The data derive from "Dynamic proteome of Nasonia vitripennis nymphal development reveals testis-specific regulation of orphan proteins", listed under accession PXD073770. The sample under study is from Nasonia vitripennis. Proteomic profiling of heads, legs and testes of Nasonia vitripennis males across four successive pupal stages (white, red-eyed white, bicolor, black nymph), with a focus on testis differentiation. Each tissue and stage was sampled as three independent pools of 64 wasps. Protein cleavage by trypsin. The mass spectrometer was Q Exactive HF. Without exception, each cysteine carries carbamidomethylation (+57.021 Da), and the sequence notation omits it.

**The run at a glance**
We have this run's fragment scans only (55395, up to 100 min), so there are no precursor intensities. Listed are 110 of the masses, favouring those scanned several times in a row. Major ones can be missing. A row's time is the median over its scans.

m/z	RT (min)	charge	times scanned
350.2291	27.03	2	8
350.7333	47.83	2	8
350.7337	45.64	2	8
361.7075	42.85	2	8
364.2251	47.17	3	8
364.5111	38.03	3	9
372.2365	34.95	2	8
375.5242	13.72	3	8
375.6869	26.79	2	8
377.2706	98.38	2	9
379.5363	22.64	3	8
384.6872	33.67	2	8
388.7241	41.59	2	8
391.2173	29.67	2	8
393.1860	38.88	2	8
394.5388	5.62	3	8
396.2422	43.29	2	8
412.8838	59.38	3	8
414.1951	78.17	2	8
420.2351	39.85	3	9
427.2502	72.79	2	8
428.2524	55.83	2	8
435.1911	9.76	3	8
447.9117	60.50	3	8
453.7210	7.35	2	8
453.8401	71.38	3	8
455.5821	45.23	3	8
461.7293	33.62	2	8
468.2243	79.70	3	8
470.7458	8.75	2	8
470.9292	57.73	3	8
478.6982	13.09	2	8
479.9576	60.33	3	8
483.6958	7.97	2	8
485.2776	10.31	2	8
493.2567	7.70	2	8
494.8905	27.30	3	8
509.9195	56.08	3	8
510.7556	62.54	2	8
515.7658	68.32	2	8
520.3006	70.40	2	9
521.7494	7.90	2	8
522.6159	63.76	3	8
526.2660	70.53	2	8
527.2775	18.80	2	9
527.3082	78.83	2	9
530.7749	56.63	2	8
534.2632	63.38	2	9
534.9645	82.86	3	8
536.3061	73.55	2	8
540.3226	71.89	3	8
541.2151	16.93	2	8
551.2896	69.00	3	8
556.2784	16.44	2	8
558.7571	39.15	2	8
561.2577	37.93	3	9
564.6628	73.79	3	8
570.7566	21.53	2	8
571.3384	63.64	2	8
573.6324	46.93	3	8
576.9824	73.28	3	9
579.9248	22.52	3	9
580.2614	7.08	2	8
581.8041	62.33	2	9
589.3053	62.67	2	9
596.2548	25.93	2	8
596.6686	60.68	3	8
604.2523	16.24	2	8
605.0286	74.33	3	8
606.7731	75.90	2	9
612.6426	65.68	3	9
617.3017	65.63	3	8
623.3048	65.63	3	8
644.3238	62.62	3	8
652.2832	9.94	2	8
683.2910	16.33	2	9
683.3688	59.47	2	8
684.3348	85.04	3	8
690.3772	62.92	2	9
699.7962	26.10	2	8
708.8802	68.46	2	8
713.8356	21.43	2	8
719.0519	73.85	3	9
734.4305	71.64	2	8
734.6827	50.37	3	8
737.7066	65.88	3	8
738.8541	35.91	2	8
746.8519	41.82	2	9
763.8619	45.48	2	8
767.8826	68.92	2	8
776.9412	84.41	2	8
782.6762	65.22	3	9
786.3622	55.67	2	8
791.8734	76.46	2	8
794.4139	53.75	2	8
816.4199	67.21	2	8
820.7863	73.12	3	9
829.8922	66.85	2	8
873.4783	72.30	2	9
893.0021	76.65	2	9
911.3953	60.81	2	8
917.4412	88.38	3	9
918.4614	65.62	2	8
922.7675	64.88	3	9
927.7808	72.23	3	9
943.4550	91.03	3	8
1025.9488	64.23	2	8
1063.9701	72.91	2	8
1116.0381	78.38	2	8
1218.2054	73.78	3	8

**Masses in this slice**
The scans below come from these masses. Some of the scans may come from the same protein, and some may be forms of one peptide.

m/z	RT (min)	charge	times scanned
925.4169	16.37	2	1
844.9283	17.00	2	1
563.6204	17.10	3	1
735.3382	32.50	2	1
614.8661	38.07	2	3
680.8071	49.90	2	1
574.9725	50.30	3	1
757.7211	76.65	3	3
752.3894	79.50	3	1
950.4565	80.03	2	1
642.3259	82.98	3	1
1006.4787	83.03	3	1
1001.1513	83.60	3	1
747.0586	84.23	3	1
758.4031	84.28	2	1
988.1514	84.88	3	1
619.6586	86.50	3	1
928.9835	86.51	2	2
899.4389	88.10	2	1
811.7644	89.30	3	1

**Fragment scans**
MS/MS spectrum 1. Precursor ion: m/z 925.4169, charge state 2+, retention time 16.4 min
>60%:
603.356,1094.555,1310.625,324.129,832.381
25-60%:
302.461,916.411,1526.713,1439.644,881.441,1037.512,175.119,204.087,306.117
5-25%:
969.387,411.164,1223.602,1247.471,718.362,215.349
Ranking:
1. GEHSESEGGVYDVSNKR	high, 99%
Protein: arginine kinase (A0A7M7Q194)
Ion assignments: 175.119: y1; 603.356: y5; 881.441: y7; 1094.555: y10; 1223.602: y11; 1310.625: y12; 1526.713: y14; 832.381: y15 2+; 324.129: b3; 411.164: b4; 969.387: b10; 1247.471: b12; 306.117: b3-H2O; 916.411: precursor-H2O 2+

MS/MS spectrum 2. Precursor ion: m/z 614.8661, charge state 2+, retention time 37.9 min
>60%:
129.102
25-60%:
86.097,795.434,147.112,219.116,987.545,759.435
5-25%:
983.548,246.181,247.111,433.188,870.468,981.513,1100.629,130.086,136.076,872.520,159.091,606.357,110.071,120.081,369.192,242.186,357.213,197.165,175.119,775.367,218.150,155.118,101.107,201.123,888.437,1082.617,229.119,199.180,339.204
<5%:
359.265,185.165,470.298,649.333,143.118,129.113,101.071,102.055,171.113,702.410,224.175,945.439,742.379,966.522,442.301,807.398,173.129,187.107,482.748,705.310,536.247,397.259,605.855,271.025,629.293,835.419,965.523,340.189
Ranking:
1. KLDLGTNGAIVK	high, 99%
Protein: EndoU domain-containing protein (100123127, A0A7M7TAS4)
Ion assignments: 147.112: y1; 246.181: y2; 359.265: y3; 702.410: y7; 759.435: y8; 872.520: y9; 987.545: y10; 1100.629: y11; 242.186: b2; 357.213: b3; 470.298: b4; 870.468: b9; 983.548: b10; 1082.617: b11; 129.102: y1-H2O; 130.086: y1-NH3; 224.175: b2-H2O; 339.204: b3-H2O; 340.189: b3-NH3; 966.522: b10-NH3; 101.107: a1; 442.301: a4; 605.855: precursor-H2O 2+; 606.357: precursor-NH3 2+; 143.118: int. LG-CO; 171.113: int. LG; 201.123: int. LD-CO; 229.119: int. LD; 86.097: imm(L/I)

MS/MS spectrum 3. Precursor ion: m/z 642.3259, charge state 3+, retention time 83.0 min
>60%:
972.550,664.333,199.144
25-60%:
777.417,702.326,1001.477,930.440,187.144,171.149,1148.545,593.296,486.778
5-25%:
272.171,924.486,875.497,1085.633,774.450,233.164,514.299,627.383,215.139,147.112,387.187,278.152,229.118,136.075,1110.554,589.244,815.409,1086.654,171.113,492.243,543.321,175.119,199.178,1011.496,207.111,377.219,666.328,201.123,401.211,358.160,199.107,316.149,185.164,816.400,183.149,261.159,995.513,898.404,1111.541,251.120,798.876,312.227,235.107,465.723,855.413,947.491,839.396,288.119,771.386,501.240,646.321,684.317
Ranking:
1. KEESDLLDAFIATDVMK	high, 99%
Protein: EndoU domain-containing protein (100123127, A0A7M7TAS4)
Ion assignments: 147.112: y1; 278.152: y2; 377.219: y3; 492.243: y4; 593.296: y5; 664.333: y6; 777.417: y7; 924.486: y8; 995.513: y9; 1110.554: y10; 387.187: b3; 589.244: b5; 702.326: b6; 815.409: b7; 930.440: b8; 465.723: b8 2+; 1001.477: b9; 501.240: b9 2+; 1148.545: b10; 646.321: y6-H2O; 684.317: b6-H2O; 201.123: int. DL-CO; 229.118: int. DL; 233.164: int. FI-CO; 261.159: int. FI; 288.119: int. ATD; 316.149: int. SDL

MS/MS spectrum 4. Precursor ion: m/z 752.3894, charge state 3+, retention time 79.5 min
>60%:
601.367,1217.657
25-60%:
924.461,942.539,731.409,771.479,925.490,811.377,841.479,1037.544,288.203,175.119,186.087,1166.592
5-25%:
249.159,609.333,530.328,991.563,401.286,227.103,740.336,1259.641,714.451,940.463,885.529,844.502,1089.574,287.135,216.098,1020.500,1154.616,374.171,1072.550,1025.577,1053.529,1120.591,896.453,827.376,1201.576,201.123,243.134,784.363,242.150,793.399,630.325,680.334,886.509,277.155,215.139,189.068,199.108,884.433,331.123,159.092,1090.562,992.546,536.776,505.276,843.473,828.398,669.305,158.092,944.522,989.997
Ranking:
1. MGLTEHAALLEM[Oxidation]GNGIAELIR	high, 99%
Protein: arginine kinase (A0A7M7Q194)
Ion assignments: 175.119: y1; 288.203: y2; 401.286: y3; 530.328: y4; 601.367: y5; 714.451: y6; 771.479: y7; 942.539: y9; 1089.574: y10; 189.068: b2; 669.305: b6; 740.336: b7; 811.377: b8; 924.461: b9; 1037.544: b10; 1166.592: b11; 158.092: y1-NH3; 1025.577: y10-CH4SO; 1072.550: y10-NH3; 536.776: y10-NH3 2+; 1154.616: y11-CH4SO; 1201.576: y11-NH3; 215.139: int. LT; 242.150: int. GIA; 243.134: int. LE

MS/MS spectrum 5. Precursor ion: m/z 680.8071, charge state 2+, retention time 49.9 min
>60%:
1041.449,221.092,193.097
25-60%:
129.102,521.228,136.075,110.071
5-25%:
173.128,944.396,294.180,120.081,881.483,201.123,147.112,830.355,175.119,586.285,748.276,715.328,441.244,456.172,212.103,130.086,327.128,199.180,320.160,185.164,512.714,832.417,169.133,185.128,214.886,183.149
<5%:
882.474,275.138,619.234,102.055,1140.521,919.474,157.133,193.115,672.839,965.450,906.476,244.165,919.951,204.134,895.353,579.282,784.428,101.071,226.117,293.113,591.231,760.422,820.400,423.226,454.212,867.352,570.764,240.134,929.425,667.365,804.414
Ranking:
1. GYVPNDEYEFK	high, 99%
Protein: EndoU domain-containing protein (100123127, A0A7M7TAS4)
Ion assignments: 147.112: y1; 294.180: y2; 423.226: y3; 586.285: y4; 715.328: y5; 830.355: y6; 944.396: y7; 1041.449: y8; 521.228: y8 2+; 1140.521: y9; 570.764: y9 2+; 221.092: b2; 320.160: b3; 129.102: y1-H2O; 130.086: y1-NH3; 512.714: y8-NH3 2+; 193.097: a2; 212.103: int. PN; 293.113: int. EY; 327.128: int. PND; 456.172: int. PNDE; 619.234: int. PNDEY; 748.276: int. PNDEYE; 102.055: imm(E); 120.081: imm(F); 136.075: imm(Y)

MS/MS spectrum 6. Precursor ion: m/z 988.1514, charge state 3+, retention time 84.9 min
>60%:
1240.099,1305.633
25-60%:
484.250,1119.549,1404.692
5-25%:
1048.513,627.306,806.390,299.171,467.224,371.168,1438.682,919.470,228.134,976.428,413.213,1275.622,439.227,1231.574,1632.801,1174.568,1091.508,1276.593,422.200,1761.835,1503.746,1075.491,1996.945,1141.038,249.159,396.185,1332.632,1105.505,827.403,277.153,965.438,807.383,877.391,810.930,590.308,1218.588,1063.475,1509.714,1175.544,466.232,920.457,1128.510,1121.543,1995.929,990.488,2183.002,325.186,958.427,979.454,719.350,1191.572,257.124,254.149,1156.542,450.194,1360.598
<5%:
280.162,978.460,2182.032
Ranking:
1. ANINAPTVGESFEEVVWAELSEEEGKK	high, 99%
Protein: Uncharacterized protein (A0A7M7LJU2)
Ion assignments: 590.308: y5; 719.350: y6; 806.390: y7; 919.470: y8; 1048.513: y9; 1119.549: y10; 1305.633: y11; 1404.692: y12; 1503.746: y13; 1632.801: y14; 1761.835: y15; 1995.929: y17; 2182.032: y19; 1091.508: y19 2+; 1141.038: y20 2+; 1191.572: y21 2+; 1240.099: y22 2+; 1275.622: y23 2+; 1332.632: y24 2+; 299.171: b3; 413.213: b4; 484.250: b5; 1231.574: y22-NH3 2+; 396.185: b4-NH3; 466.232: b5-H2O; 467.224: b5-NH3; 228.134: int. NI; 1996.945: y17 M+1

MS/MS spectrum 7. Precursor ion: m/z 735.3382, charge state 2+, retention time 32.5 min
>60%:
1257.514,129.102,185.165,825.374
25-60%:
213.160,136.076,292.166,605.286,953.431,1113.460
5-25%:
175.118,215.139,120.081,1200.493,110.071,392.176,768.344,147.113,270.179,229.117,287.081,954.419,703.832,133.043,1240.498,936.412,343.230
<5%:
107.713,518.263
Ranking:
1. VIGSCQGYSEVDR	high, 99%
Protein: Disks large-associated protein 4 (A0A7M7QVM8)
Ion assignments: 175.118: y1; 518.263: y4; 605.286: y5; 768.344: y6; 825.374: y7; 953.431: y8; 1113.460: y9; 1200.493: y10; 1257.514: y11; 213.160: b2; 270.179: b3; 936.412: y8-NH3; 1240.498: y11-NH3; 185.165: a2; 229.117: int. EV; 133.043: imm(C(cam)); 136.076: imm(Y)

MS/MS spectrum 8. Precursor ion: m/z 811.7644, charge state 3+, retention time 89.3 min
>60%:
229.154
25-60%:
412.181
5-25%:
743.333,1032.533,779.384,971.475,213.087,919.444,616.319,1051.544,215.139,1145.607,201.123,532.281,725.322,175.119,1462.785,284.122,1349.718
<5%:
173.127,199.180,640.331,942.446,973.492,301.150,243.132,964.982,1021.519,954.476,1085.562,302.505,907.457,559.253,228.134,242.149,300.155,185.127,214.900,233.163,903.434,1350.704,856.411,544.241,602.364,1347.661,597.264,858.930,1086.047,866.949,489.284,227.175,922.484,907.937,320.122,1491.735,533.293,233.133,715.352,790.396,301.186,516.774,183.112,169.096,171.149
Ranking: unknown

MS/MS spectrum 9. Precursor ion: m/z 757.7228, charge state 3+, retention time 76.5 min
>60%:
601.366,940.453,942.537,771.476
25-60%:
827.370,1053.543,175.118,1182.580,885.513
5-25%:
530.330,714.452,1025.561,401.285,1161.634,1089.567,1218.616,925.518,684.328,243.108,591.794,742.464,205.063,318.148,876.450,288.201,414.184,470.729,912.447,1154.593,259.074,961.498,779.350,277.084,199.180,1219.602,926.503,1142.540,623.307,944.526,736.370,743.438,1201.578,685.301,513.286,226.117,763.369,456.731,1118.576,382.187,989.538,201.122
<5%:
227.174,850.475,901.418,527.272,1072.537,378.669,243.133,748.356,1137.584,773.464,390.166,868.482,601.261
Against scan 4, this peptide measures about 16.00 Da heavier. Recurring here: that scan's y2, y3, y4, y5, y6, y7, y9 and y10. Shifted by that mass: scan 4's b2 to 205.063, b6 to 685.301, b8 to 827.370, b9 to 940.453, b10 to 1053.543.
Ranking:
1. M[Oxidation]GLTEHAALLEM[Oxidation]GNGIAELIR	high, 99%
Protein: arginine kinase (A0A7M7Q194)
Ion assignments: 175.118: y1; 288.201: y2; 401.285: y3; 530.330: y4; 601.366: y5; 714.452: y6; 771.476: y7; 885.513: y8; 942.537: y9; 1089.567: y10; 1218.616: y11; 205.063: b2; 318.148: b3; 685.301: b6; 378.669: b7 2+; 827.370: b8; 414.184: b8 2+; 940.453: b9; 470.729: b9 2+; 1053.543: b10; 527.272: b10 2+; 1182.580: b11; 591.794: b11 2+; 779.350: b15 2+; 868.482: y8-NH3; 925.518: y9-NH3; 1072.537: y10-NH3; 1201.578: y11-NH3; 763.369: b8-CH4SO; 876.450: b9-CH4SO; 989.538: b10-CH4SO; 1118.576: b11-CH4SO; 199.180: int. LL-CO; 227.174: int. LL; 243.133: int. LE; 259.074: int. EM[Oxidation]-H2O; 277.084: int. EM[Oxidation]; 390.166: int. LEM[Oxidation]

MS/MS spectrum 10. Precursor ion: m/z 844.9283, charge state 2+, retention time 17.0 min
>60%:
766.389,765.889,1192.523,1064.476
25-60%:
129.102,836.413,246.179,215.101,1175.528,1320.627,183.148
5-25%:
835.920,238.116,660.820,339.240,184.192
Ranking:
1. ASPIKQESNNATSDVK	fairly high, 90%
Protein: Disks large-associated protein 4 (A0A7M7QVM8)
Ion assignments: 246.179: y2; 1064.476: y10; 1192.523: y11; 1320.627: y12; 660.820: y12 2+; 765.889: y14 2+; 129.102: y1-H2O; 238.116: b3-H2O; 835.920: precursor-H2O 2+; 836.413: precursor-NH3 2+; 215.101: int. DV; 766.389: y14 2+ M+1

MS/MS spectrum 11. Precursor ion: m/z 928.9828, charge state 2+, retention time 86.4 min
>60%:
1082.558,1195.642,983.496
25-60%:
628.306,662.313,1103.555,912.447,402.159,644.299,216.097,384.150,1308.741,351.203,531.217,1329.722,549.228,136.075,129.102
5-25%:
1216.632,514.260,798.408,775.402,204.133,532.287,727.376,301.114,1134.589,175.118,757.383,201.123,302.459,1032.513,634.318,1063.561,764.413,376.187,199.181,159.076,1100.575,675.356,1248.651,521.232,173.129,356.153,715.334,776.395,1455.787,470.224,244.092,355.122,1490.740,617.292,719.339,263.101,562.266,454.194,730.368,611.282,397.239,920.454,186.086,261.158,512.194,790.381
Ranking:
1. TGGADFLIVANAVNYFGK	high, 99%
Protein: EndoU domain-containing protein (100123127, A0A7M7TAS4)
Ion assignments: 204.133: y2; 351.203: y3; 514.260: y4; 628.306: y5; 727.376: y6; 798.408: y7; 912.447: y8; 983.496: y9; 1082.558: y10; 1195.642: y11; 1308.741: y12; 1455.787: y13; 159.076: b2; 216.097: b3; 402.159: b5; 549.228: b6; 662.313: b7; 775.402: b8; 129.102: y1-H2O; 611.282: y5-NH3; 384.150: b5-H2O; 531.217: b6-H2O; 644.299: b7-H2O; 757.383: b8-H2O; 521.232: a6; 634.318: a7; 920.454: precursor-NH3 2+; 186.086: int. AN; 244.092: int. GAD; 261.158: int. FL; 263.101: int. DF; 301.114: int. GGAD; 376.187: int. DFL; 136.075: imm(Y)

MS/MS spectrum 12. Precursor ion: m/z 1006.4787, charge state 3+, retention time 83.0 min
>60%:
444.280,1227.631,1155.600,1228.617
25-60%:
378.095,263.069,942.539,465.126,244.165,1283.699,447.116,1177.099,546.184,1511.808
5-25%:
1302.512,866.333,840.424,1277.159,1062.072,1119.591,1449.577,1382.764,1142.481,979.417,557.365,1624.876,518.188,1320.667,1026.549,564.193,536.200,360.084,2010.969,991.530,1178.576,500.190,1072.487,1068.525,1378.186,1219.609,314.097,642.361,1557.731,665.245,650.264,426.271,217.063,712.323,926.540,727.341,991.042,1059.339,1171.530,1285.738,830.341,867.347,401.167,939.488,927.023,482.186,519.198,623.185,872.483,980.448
Ranking:
1. M[Oxidation]DDSVTDDAAENLLEVKPDAWEIPTVK	high, 99%
Protein: EndoU domain-containing protein (100123127, A0A7M7TAS4)
Ion assignments: 444.280: y4; 557.365: y5; 872.483: y7; 1155.600: y10; 1283.699: y11; 642.361: y11 2+; 1382.764: y12; 1511.808: y13; 1624.876: y14; 991.042: y17 2+; 1026.549: y18 2+; 1062.072: y19 2+; 1119.591: y20 2+; 1177.099: y21 2+; 1227.631: y22 2+; 1277.159: y23 2+; 1320.667: y24 2+; 1378.186: y25 2+; 263.069: b2; 378.095: b3; 465.126: b4; 564.193: b5; 665.245: b6; 980.448: b18 2+; 426.271: y4-H2O; 314.097: b3-CH4SO; 360.084: b3-H2O; 447.116: b4-H2O; 546.184: b5-H2O; 536.200: a5

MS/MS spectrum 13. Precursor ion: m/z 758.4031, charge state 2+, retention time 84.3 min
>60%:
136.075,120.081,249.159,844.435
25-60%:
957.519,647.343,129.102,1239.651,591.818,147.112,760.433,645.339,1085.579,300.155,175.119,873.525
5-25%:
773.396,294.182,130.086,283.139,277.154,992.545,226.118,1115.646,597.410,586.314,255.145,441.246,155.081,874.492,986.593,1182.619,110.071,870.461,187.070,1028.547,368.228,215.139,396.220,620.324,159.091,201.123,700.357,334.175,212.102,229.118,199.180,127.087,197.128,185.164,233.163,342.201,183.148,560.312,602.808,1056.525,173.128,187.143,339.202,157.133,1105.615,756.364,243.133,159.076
Ranking:
1. LYGPGALAQGFFFK	high, 99%
Protein: Disks large-associated protein 4 (A0A7M7QVM8)
Ion assignments: 147.112: y1; 294.182: y2; 441.246: y3; 645.339: y5; 773.396: y6; 844.435: y7; 957.519: y8; 1028.547: y9; 1085.579: y10; 1182.619: y11; 591.818: y11 2+; 1239.651: y12; 620.324: y12 2+; 277.154: b2; 334.175: b3; 129.102: y1-H2O; 130.086: y1-NH3; 756.364: y6-NH3; 249.159: a2; 127.087: int. GP-CO; 155.081: int. GP; 212.102: int. GPG; 226.118: int. PGA; 283.139: int. GPGA; 339.202: int. PGAL; 120.081: imm(F); 136.075: imm(Y)
Likely interfering peptide: GELVELLISSNIAR (2+, m/z 757.43): 175.119: y1; 187.070: b2; 300.155: b3; 560.312: y5; 647.343: y6; 760.433: y7; 986.593: y9

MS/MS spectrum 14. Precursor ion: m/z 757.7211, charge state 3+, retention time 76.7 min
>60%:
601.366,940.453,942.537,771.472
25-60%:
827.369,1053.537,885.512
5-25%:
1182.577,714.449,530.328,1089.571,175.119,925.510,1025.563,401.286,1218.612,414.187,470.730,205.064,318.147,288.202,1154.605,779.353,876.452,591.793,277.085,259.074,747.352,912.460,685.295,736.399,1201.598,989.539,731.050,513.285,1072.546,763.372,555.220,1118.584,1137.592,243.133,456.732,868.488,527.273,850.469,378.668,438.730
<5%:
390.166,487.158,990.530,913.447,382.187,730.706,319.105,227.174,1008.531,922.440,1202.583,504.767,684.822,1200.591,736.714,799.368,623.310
The same precursor as scan 9 and at about the same time. Shared peaks include scan 9's y4, y5, y6, y7, y8, y9, y10 and y11.
Ranking:
1. M[Oxidation]GLTEHAALLEM[Oxidation]GNGIAELIR	high, 99%
Protein: arginine kinase (A0A7M7Q194)
Ion assignments: 175.119: y1; 288.202: y2; 401.286: y3; 530.328: y4; 601.366: y5; 714.449: y6; 771.472: y7; 885.512: y8; 942.537: y9; 1089.571: y10; 1218.612: y11; 205.064: b2; 318.147: b3; 685.295: b6; 378.668: b7 2+; 827.369: b8; 414.187: b8 2+; 940.453: b9; 470.730: b9 2+; 1053.537: b10; 527.273: b10 2+; 1182.577: b11; 591.793: b11 2+; 779.353: b15 2+; 868.488: y8-NH3; 925.510: y9-NH3; 1072.546: y10-NH3; 1154.605: y11-CH4SO; 1200.591: y11-H2O; 763.372: b8-CH4SO; 876.452: b9-CH4SO; 922.440: b9-H2O; 989.539: b10-CH4SO; 1118.584: b11-CH4SO; 684.822: b13-H2O 2+; 912.460: a9; 227.174: int. LL; 243.133: int. LE; 259.074: int. EM[Oxidation]-H2O; 277.085: int. EM[Oxidation]; 319.105: int. M[Oxidation]GN; 390.166: int. LEM[Oxidation]

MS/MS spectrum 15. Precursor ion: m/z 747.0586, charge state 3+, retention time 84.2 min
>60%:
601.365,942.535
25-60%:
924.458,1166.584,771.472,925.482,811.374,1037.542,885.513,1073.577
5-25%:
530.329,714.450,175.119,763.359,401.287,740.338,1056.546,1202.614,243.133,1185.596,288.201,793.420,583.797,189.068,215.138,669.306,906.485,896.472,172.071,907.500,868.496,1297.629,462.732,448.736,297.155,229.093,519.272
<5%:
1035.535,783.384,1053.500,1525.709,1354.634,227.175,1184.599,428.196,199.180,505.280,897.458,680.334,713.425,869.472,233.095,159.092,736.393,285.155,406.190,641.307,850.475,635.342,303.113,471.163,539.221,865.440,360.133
Compared with scan 4, this peptide measures about 15.99 Da lighter. Shared peaks include that scan's y1, y2, y3, y4, y5, y6, y7 and y9. Shifted by that mass: scan 4's y10 to 1073.577.
Ranking:
1. MGLTEHAALLEMGNGIAELIR	high, 99%
Protein: arginine kinase (A0A7M7Q194)
Ion assignments: 175.119: y1; 288.201: y2; 401.287: y3; 530.329: y4; 601.365: y5; 714.450: y6; 771.472: y7; 885.513: y8; 942.535: y9; 1073.577: y10; 1202.614: y11; 189.068: b2; 669.306: b6; 740.338: b7; 811.374: b8; 406.190: b8 2+; 924.458: b9; 462.732: b9 2+; 1037.542: b10; 519.272: b10 2+; 1166.584: b11; 583.797: b11 2+; 1297.629: b12; 1525.709: b15; 763.359: b15 2+; 1056.546: y10-NH3; 1184.599: y11-H2O; 1185.596: y11-NH3; 641.307: a6; 783.384: a8; 172.071: int. GN; 199.180: int. LL-CO; 215.138: int. LT; 227.175: int. LL; 229.093: int. GNG; 243.133: int. LE; 285.155: int. NGI; 303.113: int. MGN; 360.133: int. MGNG

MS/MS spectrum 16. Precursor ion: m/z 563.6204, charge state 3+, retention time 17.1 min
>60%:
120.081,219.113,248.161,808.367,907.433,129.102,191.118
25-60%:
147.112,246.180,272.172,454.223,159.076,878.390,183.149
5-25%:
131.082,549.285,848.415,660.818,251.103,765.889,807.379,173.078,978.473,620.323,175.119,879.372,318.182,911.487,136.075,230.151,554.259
The same neutral mass as scan 10, in a different charge state and at about the same time. The peaks in common include scan 10's y2, y12 2+ and y14 2+.
Ranking:
1. ASPIKQESNNATSDVK	fairly high, 90%
Protein: Disks large-associated protein 4 (A0A7M7QVM8)
Ion assignments: 147.112: y1; 246.180: y2; 549.285: y5; 620.323: y6; 848.415: y8; 660.818: y12 2+; 765.889: y14 2+; 159.076: b2; 129.102: y1-H2O; 131.082: a2

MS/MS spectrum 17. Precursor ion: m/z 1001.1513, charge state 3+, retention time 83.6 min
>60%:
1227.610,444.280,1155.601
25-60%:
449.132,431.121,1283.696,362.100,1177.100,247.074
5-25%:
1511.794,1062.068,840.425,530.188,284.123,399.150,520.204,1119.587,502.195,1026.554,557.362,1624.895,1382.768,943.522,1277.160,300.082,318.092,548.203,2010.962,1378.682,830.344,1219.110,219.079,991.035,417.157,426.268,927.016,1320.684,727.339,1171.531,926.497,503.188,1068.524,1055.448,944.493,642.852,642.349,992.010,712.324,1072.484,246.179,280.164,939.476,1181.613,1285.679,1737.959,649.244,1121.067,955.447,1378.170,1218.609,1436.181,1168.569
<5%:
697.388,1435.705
Against scan 12, this peptide measures about 15.98 Da lighter. Shared peaks include that scan's y18 2+, y19 2+, y20 2+, y21 2+, y22 2+, y23 2+, y24 2+ and y25 2+. Moved by the same mass: that scan's b4 to 449.132, b5 to 548.203.
Ranking:
1. MDDSVTDDAAENLLEVKPDAWEIPTVK	high, 99%
Protein: EndoU domain-containing protein (100123127, A0A7M7TAS4)
Ion assignments: 246.179: y2; 444.280: y4; 557.362: y5; 943.522: y8; 1155.601: y10; 1283.696: y11; 642.349: y11 2+; 1382.768: y12; 1511.794: y13; 1624.895: y14; 1737.959: y15; 926.497: y16 2+; 991.035: y17 2+; 1026.554: y18 2+; 1062.068: y19 2+; 1119.587: y20 2+; 1177.100: y21 2+; 1227.610: y22 2+; 1277.160: y23 2+; 1320.684: y24 2+; 1378.170: y25 2+; 1435.705: y26 2+; 247.074: b2; 362.100: b3; 449.132: b4; 548.203: b5; 649.244: b6; 426.268: y4-H2O; 1168.569: y21-NH3 2+; 1218.609: y22-H2O 2+; 1219.110: y22-NH3 2+; 431.121: b4-H2O; 530.188: b5-H2O; 219.079: a2; 520.204: a5; 284.123: int. PDA; 300.082: int. DDS-H2O; 318.092: int. DDS; 417.157: int. DDSV; 502.195: int. DAWE; 712.324: int. PDAWEI; 642.852: y11 2+ M+1; 1378.682: y25 2+ M+1

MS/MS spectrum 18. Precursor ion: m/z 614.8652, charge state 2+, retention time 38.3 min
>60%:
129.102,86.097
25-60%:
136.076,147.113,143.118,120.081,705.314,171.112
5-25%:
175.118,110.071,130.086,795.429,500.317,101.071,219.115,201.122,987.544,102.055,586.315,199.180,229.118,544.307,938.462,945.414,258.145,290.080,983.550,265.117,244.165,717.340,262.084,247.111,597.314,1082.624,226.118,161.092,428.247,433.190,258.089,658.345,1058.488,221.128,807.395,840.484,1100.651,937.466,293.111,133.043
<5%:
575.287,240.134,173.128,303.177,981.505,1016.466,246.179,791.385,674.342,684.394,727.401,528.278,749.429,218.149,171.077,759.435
Same precursor as scan 2 and at about the same time. The peaks in common include scan 2's b10, b11, y1, y2, y8 and y10.
Ranking:
1. KLDLGTNGAIVK	fairly high, 90%
Protein: EndoU domain-containing protein (100123127, A0A7M7TAS4)
Ion assignments: 147.113: y1; 246.179: y2; 759.435: y8; 987.544: y10; 983.550: b10; 1082.624: b11; 129.102: y1-H2O; 130.086: y1-NH3; 684.394: y7-H2O; 428.247: y9-NH3 2+; 86.097: imm(L/I)

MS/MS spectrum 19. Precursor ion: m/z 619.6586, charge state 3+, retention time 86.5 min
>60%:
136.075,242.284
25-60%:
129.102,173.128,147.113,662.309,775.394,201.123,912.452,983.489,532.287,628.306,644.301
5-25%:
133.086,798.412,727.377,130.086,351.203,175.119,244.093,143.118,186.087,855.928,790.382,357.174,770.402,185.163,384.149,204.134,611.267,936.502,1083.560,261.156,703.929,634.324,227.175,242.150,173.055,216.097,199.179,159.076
The same neutral mass as scan 11, at another charge and at about the same time. Recurring here: scan 11's b8, y2, y3, y5, y6, y7, y8 and y9.
Ranking:
1. TGGADFLIVANAVNYFGK	high, 99%
Protein: EndoU domain-containing protein (100123127, A0A7M7TAS4)
Ion assignments: 147.113: y1; 204.134: y2; 351.203: y3; 628.306: y5; 727.377: y6; 798.412: y7; 912.452: y8; 983.489: y9; 159.076: b2; 216.097: b3; 662.309: b7; 775.394: b8; 129.102: y1-H2O; 130.086: y1-NH3; 384.149: b5-H2O; 644.301: b7-H2O; 186.087: int. AN; 199.179: int. LI-CO; 227.175: int. LI; 244.093: int. GAD; 261.156: int. FL; 136.075: imm(Y)

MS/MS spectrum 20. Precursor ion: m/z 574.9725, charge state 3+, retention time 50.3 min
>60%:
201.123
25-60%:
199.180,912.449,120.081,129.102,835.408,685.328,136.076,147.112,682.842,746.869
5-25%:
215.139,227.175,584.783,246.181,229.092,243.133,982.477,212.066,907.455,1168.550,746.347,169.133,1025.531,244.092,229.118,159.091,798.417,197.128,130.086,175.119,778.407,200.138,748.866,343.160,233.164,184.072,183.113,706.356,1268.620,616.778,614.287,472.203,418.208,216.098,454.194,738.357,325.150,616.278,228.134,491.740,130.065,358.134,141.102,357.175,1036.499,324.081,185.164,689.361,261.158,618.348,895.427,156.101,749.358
Ranking:
1. IIEVNEINIANESHK	high, 99%
Protein: PDZ domain-containing protein (100123724, A0A7M7G8R3)
Ion assignments: 147.112: y1; 614.287: y5; 685.328: y6; 912.449: y8; 1025.531: y9; 1268.620: y11; 748.866: y13 2+; 227.175: b2; 129.102: y1-H2O; 130.086: y1-NH3; 895.427: y8-NH3; 199.180: a2; 325.150: int. EVN-H2O; 343.160: int. EVN; 357.175: int. NEI; 472.203: int. EVNE
Likely interfering peptide: NNEPVWFGCEVSKR (3+, m/z 574.61): 175.119: y1; 229.092: b2; 358.134: b3; 835.408: y7; 982.477: y8; 1168.550: y9

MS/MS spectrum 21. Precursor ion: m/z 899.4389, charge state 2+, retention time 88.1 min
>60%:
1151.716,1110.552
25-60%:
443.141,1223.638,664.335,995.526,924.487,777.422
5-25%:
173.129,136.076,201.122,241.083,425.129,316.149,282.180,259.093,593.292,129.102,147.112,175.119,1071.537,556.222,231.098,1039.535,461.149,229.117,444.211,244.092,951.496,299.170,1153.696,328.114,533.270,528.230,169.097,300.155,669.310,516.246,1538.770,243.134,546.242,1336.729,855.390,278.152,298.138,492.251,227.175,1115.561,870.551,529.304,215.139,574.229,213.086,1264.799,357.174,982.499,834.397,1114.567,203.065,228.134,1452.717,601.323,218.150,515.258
Ranking:
1. EESDLLDAFIATDVMK with an M+1 precursor	high, 99%
Protein: EndoU domain-containing protein (100123127, A0A7M7TAS4)
Ion assignments: 147.112: y1; 278.152: y2; 492.251: y4; 593.292: y5; 664.335: y6; 777.422: y7; 924.487: y8; 995.526: y9; 1110.552: y10; 1223.638: y11; 1336.729: y12; 1538.770: y14; 834.397: y15 2+; 259.093: b2; 461.149: b4; 574.229: b5; 129.102: y1-H2O; 241.083: b2-H2O; 328.114: b3-H2O; 443.141: b4-H2O; 556.222: b5-H2O; 669.310: b6-H2O; 231.098: a2; 546.242: a5; 201.122: int. DL-CO; 203.065: int. SD; 227.175: int. LL; 229.117: int. DL; 298.138: int. SDL-H2O; 300.155: int. LDA; 316.149: int. SDL

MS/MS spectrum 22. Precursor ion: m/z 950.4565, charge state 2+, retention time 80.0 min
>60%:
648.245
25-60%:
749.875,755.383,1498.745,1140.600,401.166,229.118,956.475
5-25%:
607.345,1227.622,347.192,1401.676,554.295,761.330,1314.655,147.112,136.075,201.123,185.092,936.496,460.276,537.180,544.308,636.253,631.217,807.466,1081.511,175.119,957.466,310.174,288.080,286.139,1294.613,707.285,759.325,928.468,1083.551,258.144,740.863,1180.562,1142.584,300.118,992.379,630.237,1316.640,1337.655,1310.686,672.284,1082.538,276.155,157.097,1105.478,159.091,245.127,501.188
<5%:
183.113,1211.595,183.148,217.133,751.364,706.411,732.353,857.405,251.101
Ranking:
1. IDGDPSSSGFETVFLAEK with an M+1 precursor	high, 99%
Protein: EndoU domain-containing protein (100123127, A0A7M7TAS4)
Ion assignments: 147.112: y1; 276.155: y2; 347.192: y3; 460.276: y4; 607.345: y5; 706.411: y6; 807.466: y7; 936.496: y8; 1140.600: y10; 1227.622: y11; 1314.655: y12; 1401.676: y13; 1498.745: y14; 749.875: y14 2+; 229.118: b2; 286.139: b3; 401.166: b4; 672.284: b7; 740.863: y14-H2O 2+; 201.123: a2; 258.144: a3; 157.097: int. PS-CO; 185.092: int. PS; 288.080: int. DGD; 300.118: int. DPS

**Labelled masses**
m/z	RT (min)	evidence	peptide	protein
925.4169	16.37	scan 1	GEHSESEGGVYDVSNKR	arginine kinase (A0A7M7Q194)
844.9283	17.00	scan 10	ASPIKQESNNATSDVK	Disks large-associated protein 4 (A0A7M7QVM8)
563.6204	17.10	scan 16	ASPIKQESNNATSDVK	Disks large-associated protein 4 (A0A7M7QVM8)
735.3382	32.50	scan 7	VIGSCQGYSEVDR	Disks large-associated protein 4 (A0A7M7QVM8)
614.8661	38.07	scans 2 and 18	KLDLGTNGAIVK	EndoU domain-containing protein (A0A7M7TAS4)
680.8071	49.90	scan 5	GYVPNDEYEFK	EndoU domain-containing protein (A0A7M7TAS4)
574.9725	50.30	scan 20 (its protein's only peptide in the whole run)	IIEVNEINIANESHK	PDZ domain-containing protein (A0A7M7G8R3) (rests on one peptide)
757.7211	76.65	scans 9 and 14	M[Oxidation]GLTEHAALLEM[Oxidation]GNGIAELIR	arginine kinase (A0A7M7Q194)
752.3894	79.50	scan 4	MGLTEHAALLEM[Oxidation]GNGIAELIR	arginine kinase (A0A7M7Q194)
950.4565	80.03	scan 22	IDGDPSSSGFETVFLAEK with an M+1 precursor	EndoU domain-containing protein (A0A7M7TAS4)
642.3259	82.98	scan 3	KEESDLLDAFIATDVMK	EndoU domain-containing protein (A0A7M7TAS4)
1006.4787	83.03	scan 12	M[Oxidation]DDSVTDDAAENLLEVKPDAWEIPTVK	EndoU domain-containing protein (A0A7M7TAS4)
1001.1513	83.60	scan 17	MDDSVTDDAAENLLEVKPDAWEIPTVK	EndoU domain-containing protein (A0A7M7TAS4)
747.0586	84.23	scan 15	MGLTEHAALLEMGNGIAELIR	arginine kinase (A0A7M7Q194)
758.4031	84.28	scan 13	LYGPGALAQGFFFK	Disks large-associated protein 4 (A0A7M7QVM8)
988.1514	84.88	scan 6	ANINAPTVGESFEEVVWAELSEEEGKK	Uncharacterized protein (A0A7M7LJU2)
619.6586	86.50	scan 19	TGGADFLIVANAVNYFGK	EndoU domain-containing protein (A0A7M7TAS4)
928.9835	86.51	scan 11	TGGADFLIVANAVNYFGK	EndoU domain-containing protein (A0A7M7TAS4)
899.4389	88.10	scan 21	EESDLLDAFIATDVMK with an M+1 precursor	EndoU domain-containing protein (A0A7M7TAS4)
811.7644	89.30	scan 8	unknown	-

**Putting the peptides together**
- Scans 1, 4, 9, 14 and 15: 2 peptides of arginine kinase (A0A7M7Q194). These scans cover residues 397-413 and 415-435 of its 440 residues.
- Scans 2, 3, 5, 11, 12, 17, 18, 19, 21 and 22: 7 peptides of EndoU domain-containing protein (100123127, A0A7M7TAS4). These scans cover residues 420-446, 471-487, 497-507, 521-538, 569-580 and 624-641 of its 651 residues.
- Scans 7, 10, 13 and 16: 3 peptides of Disks large-associated protein 4 (A0A7M7QVM8). These scans cover residues 533-545, 641-654 and 747-762 of its 1000 residues.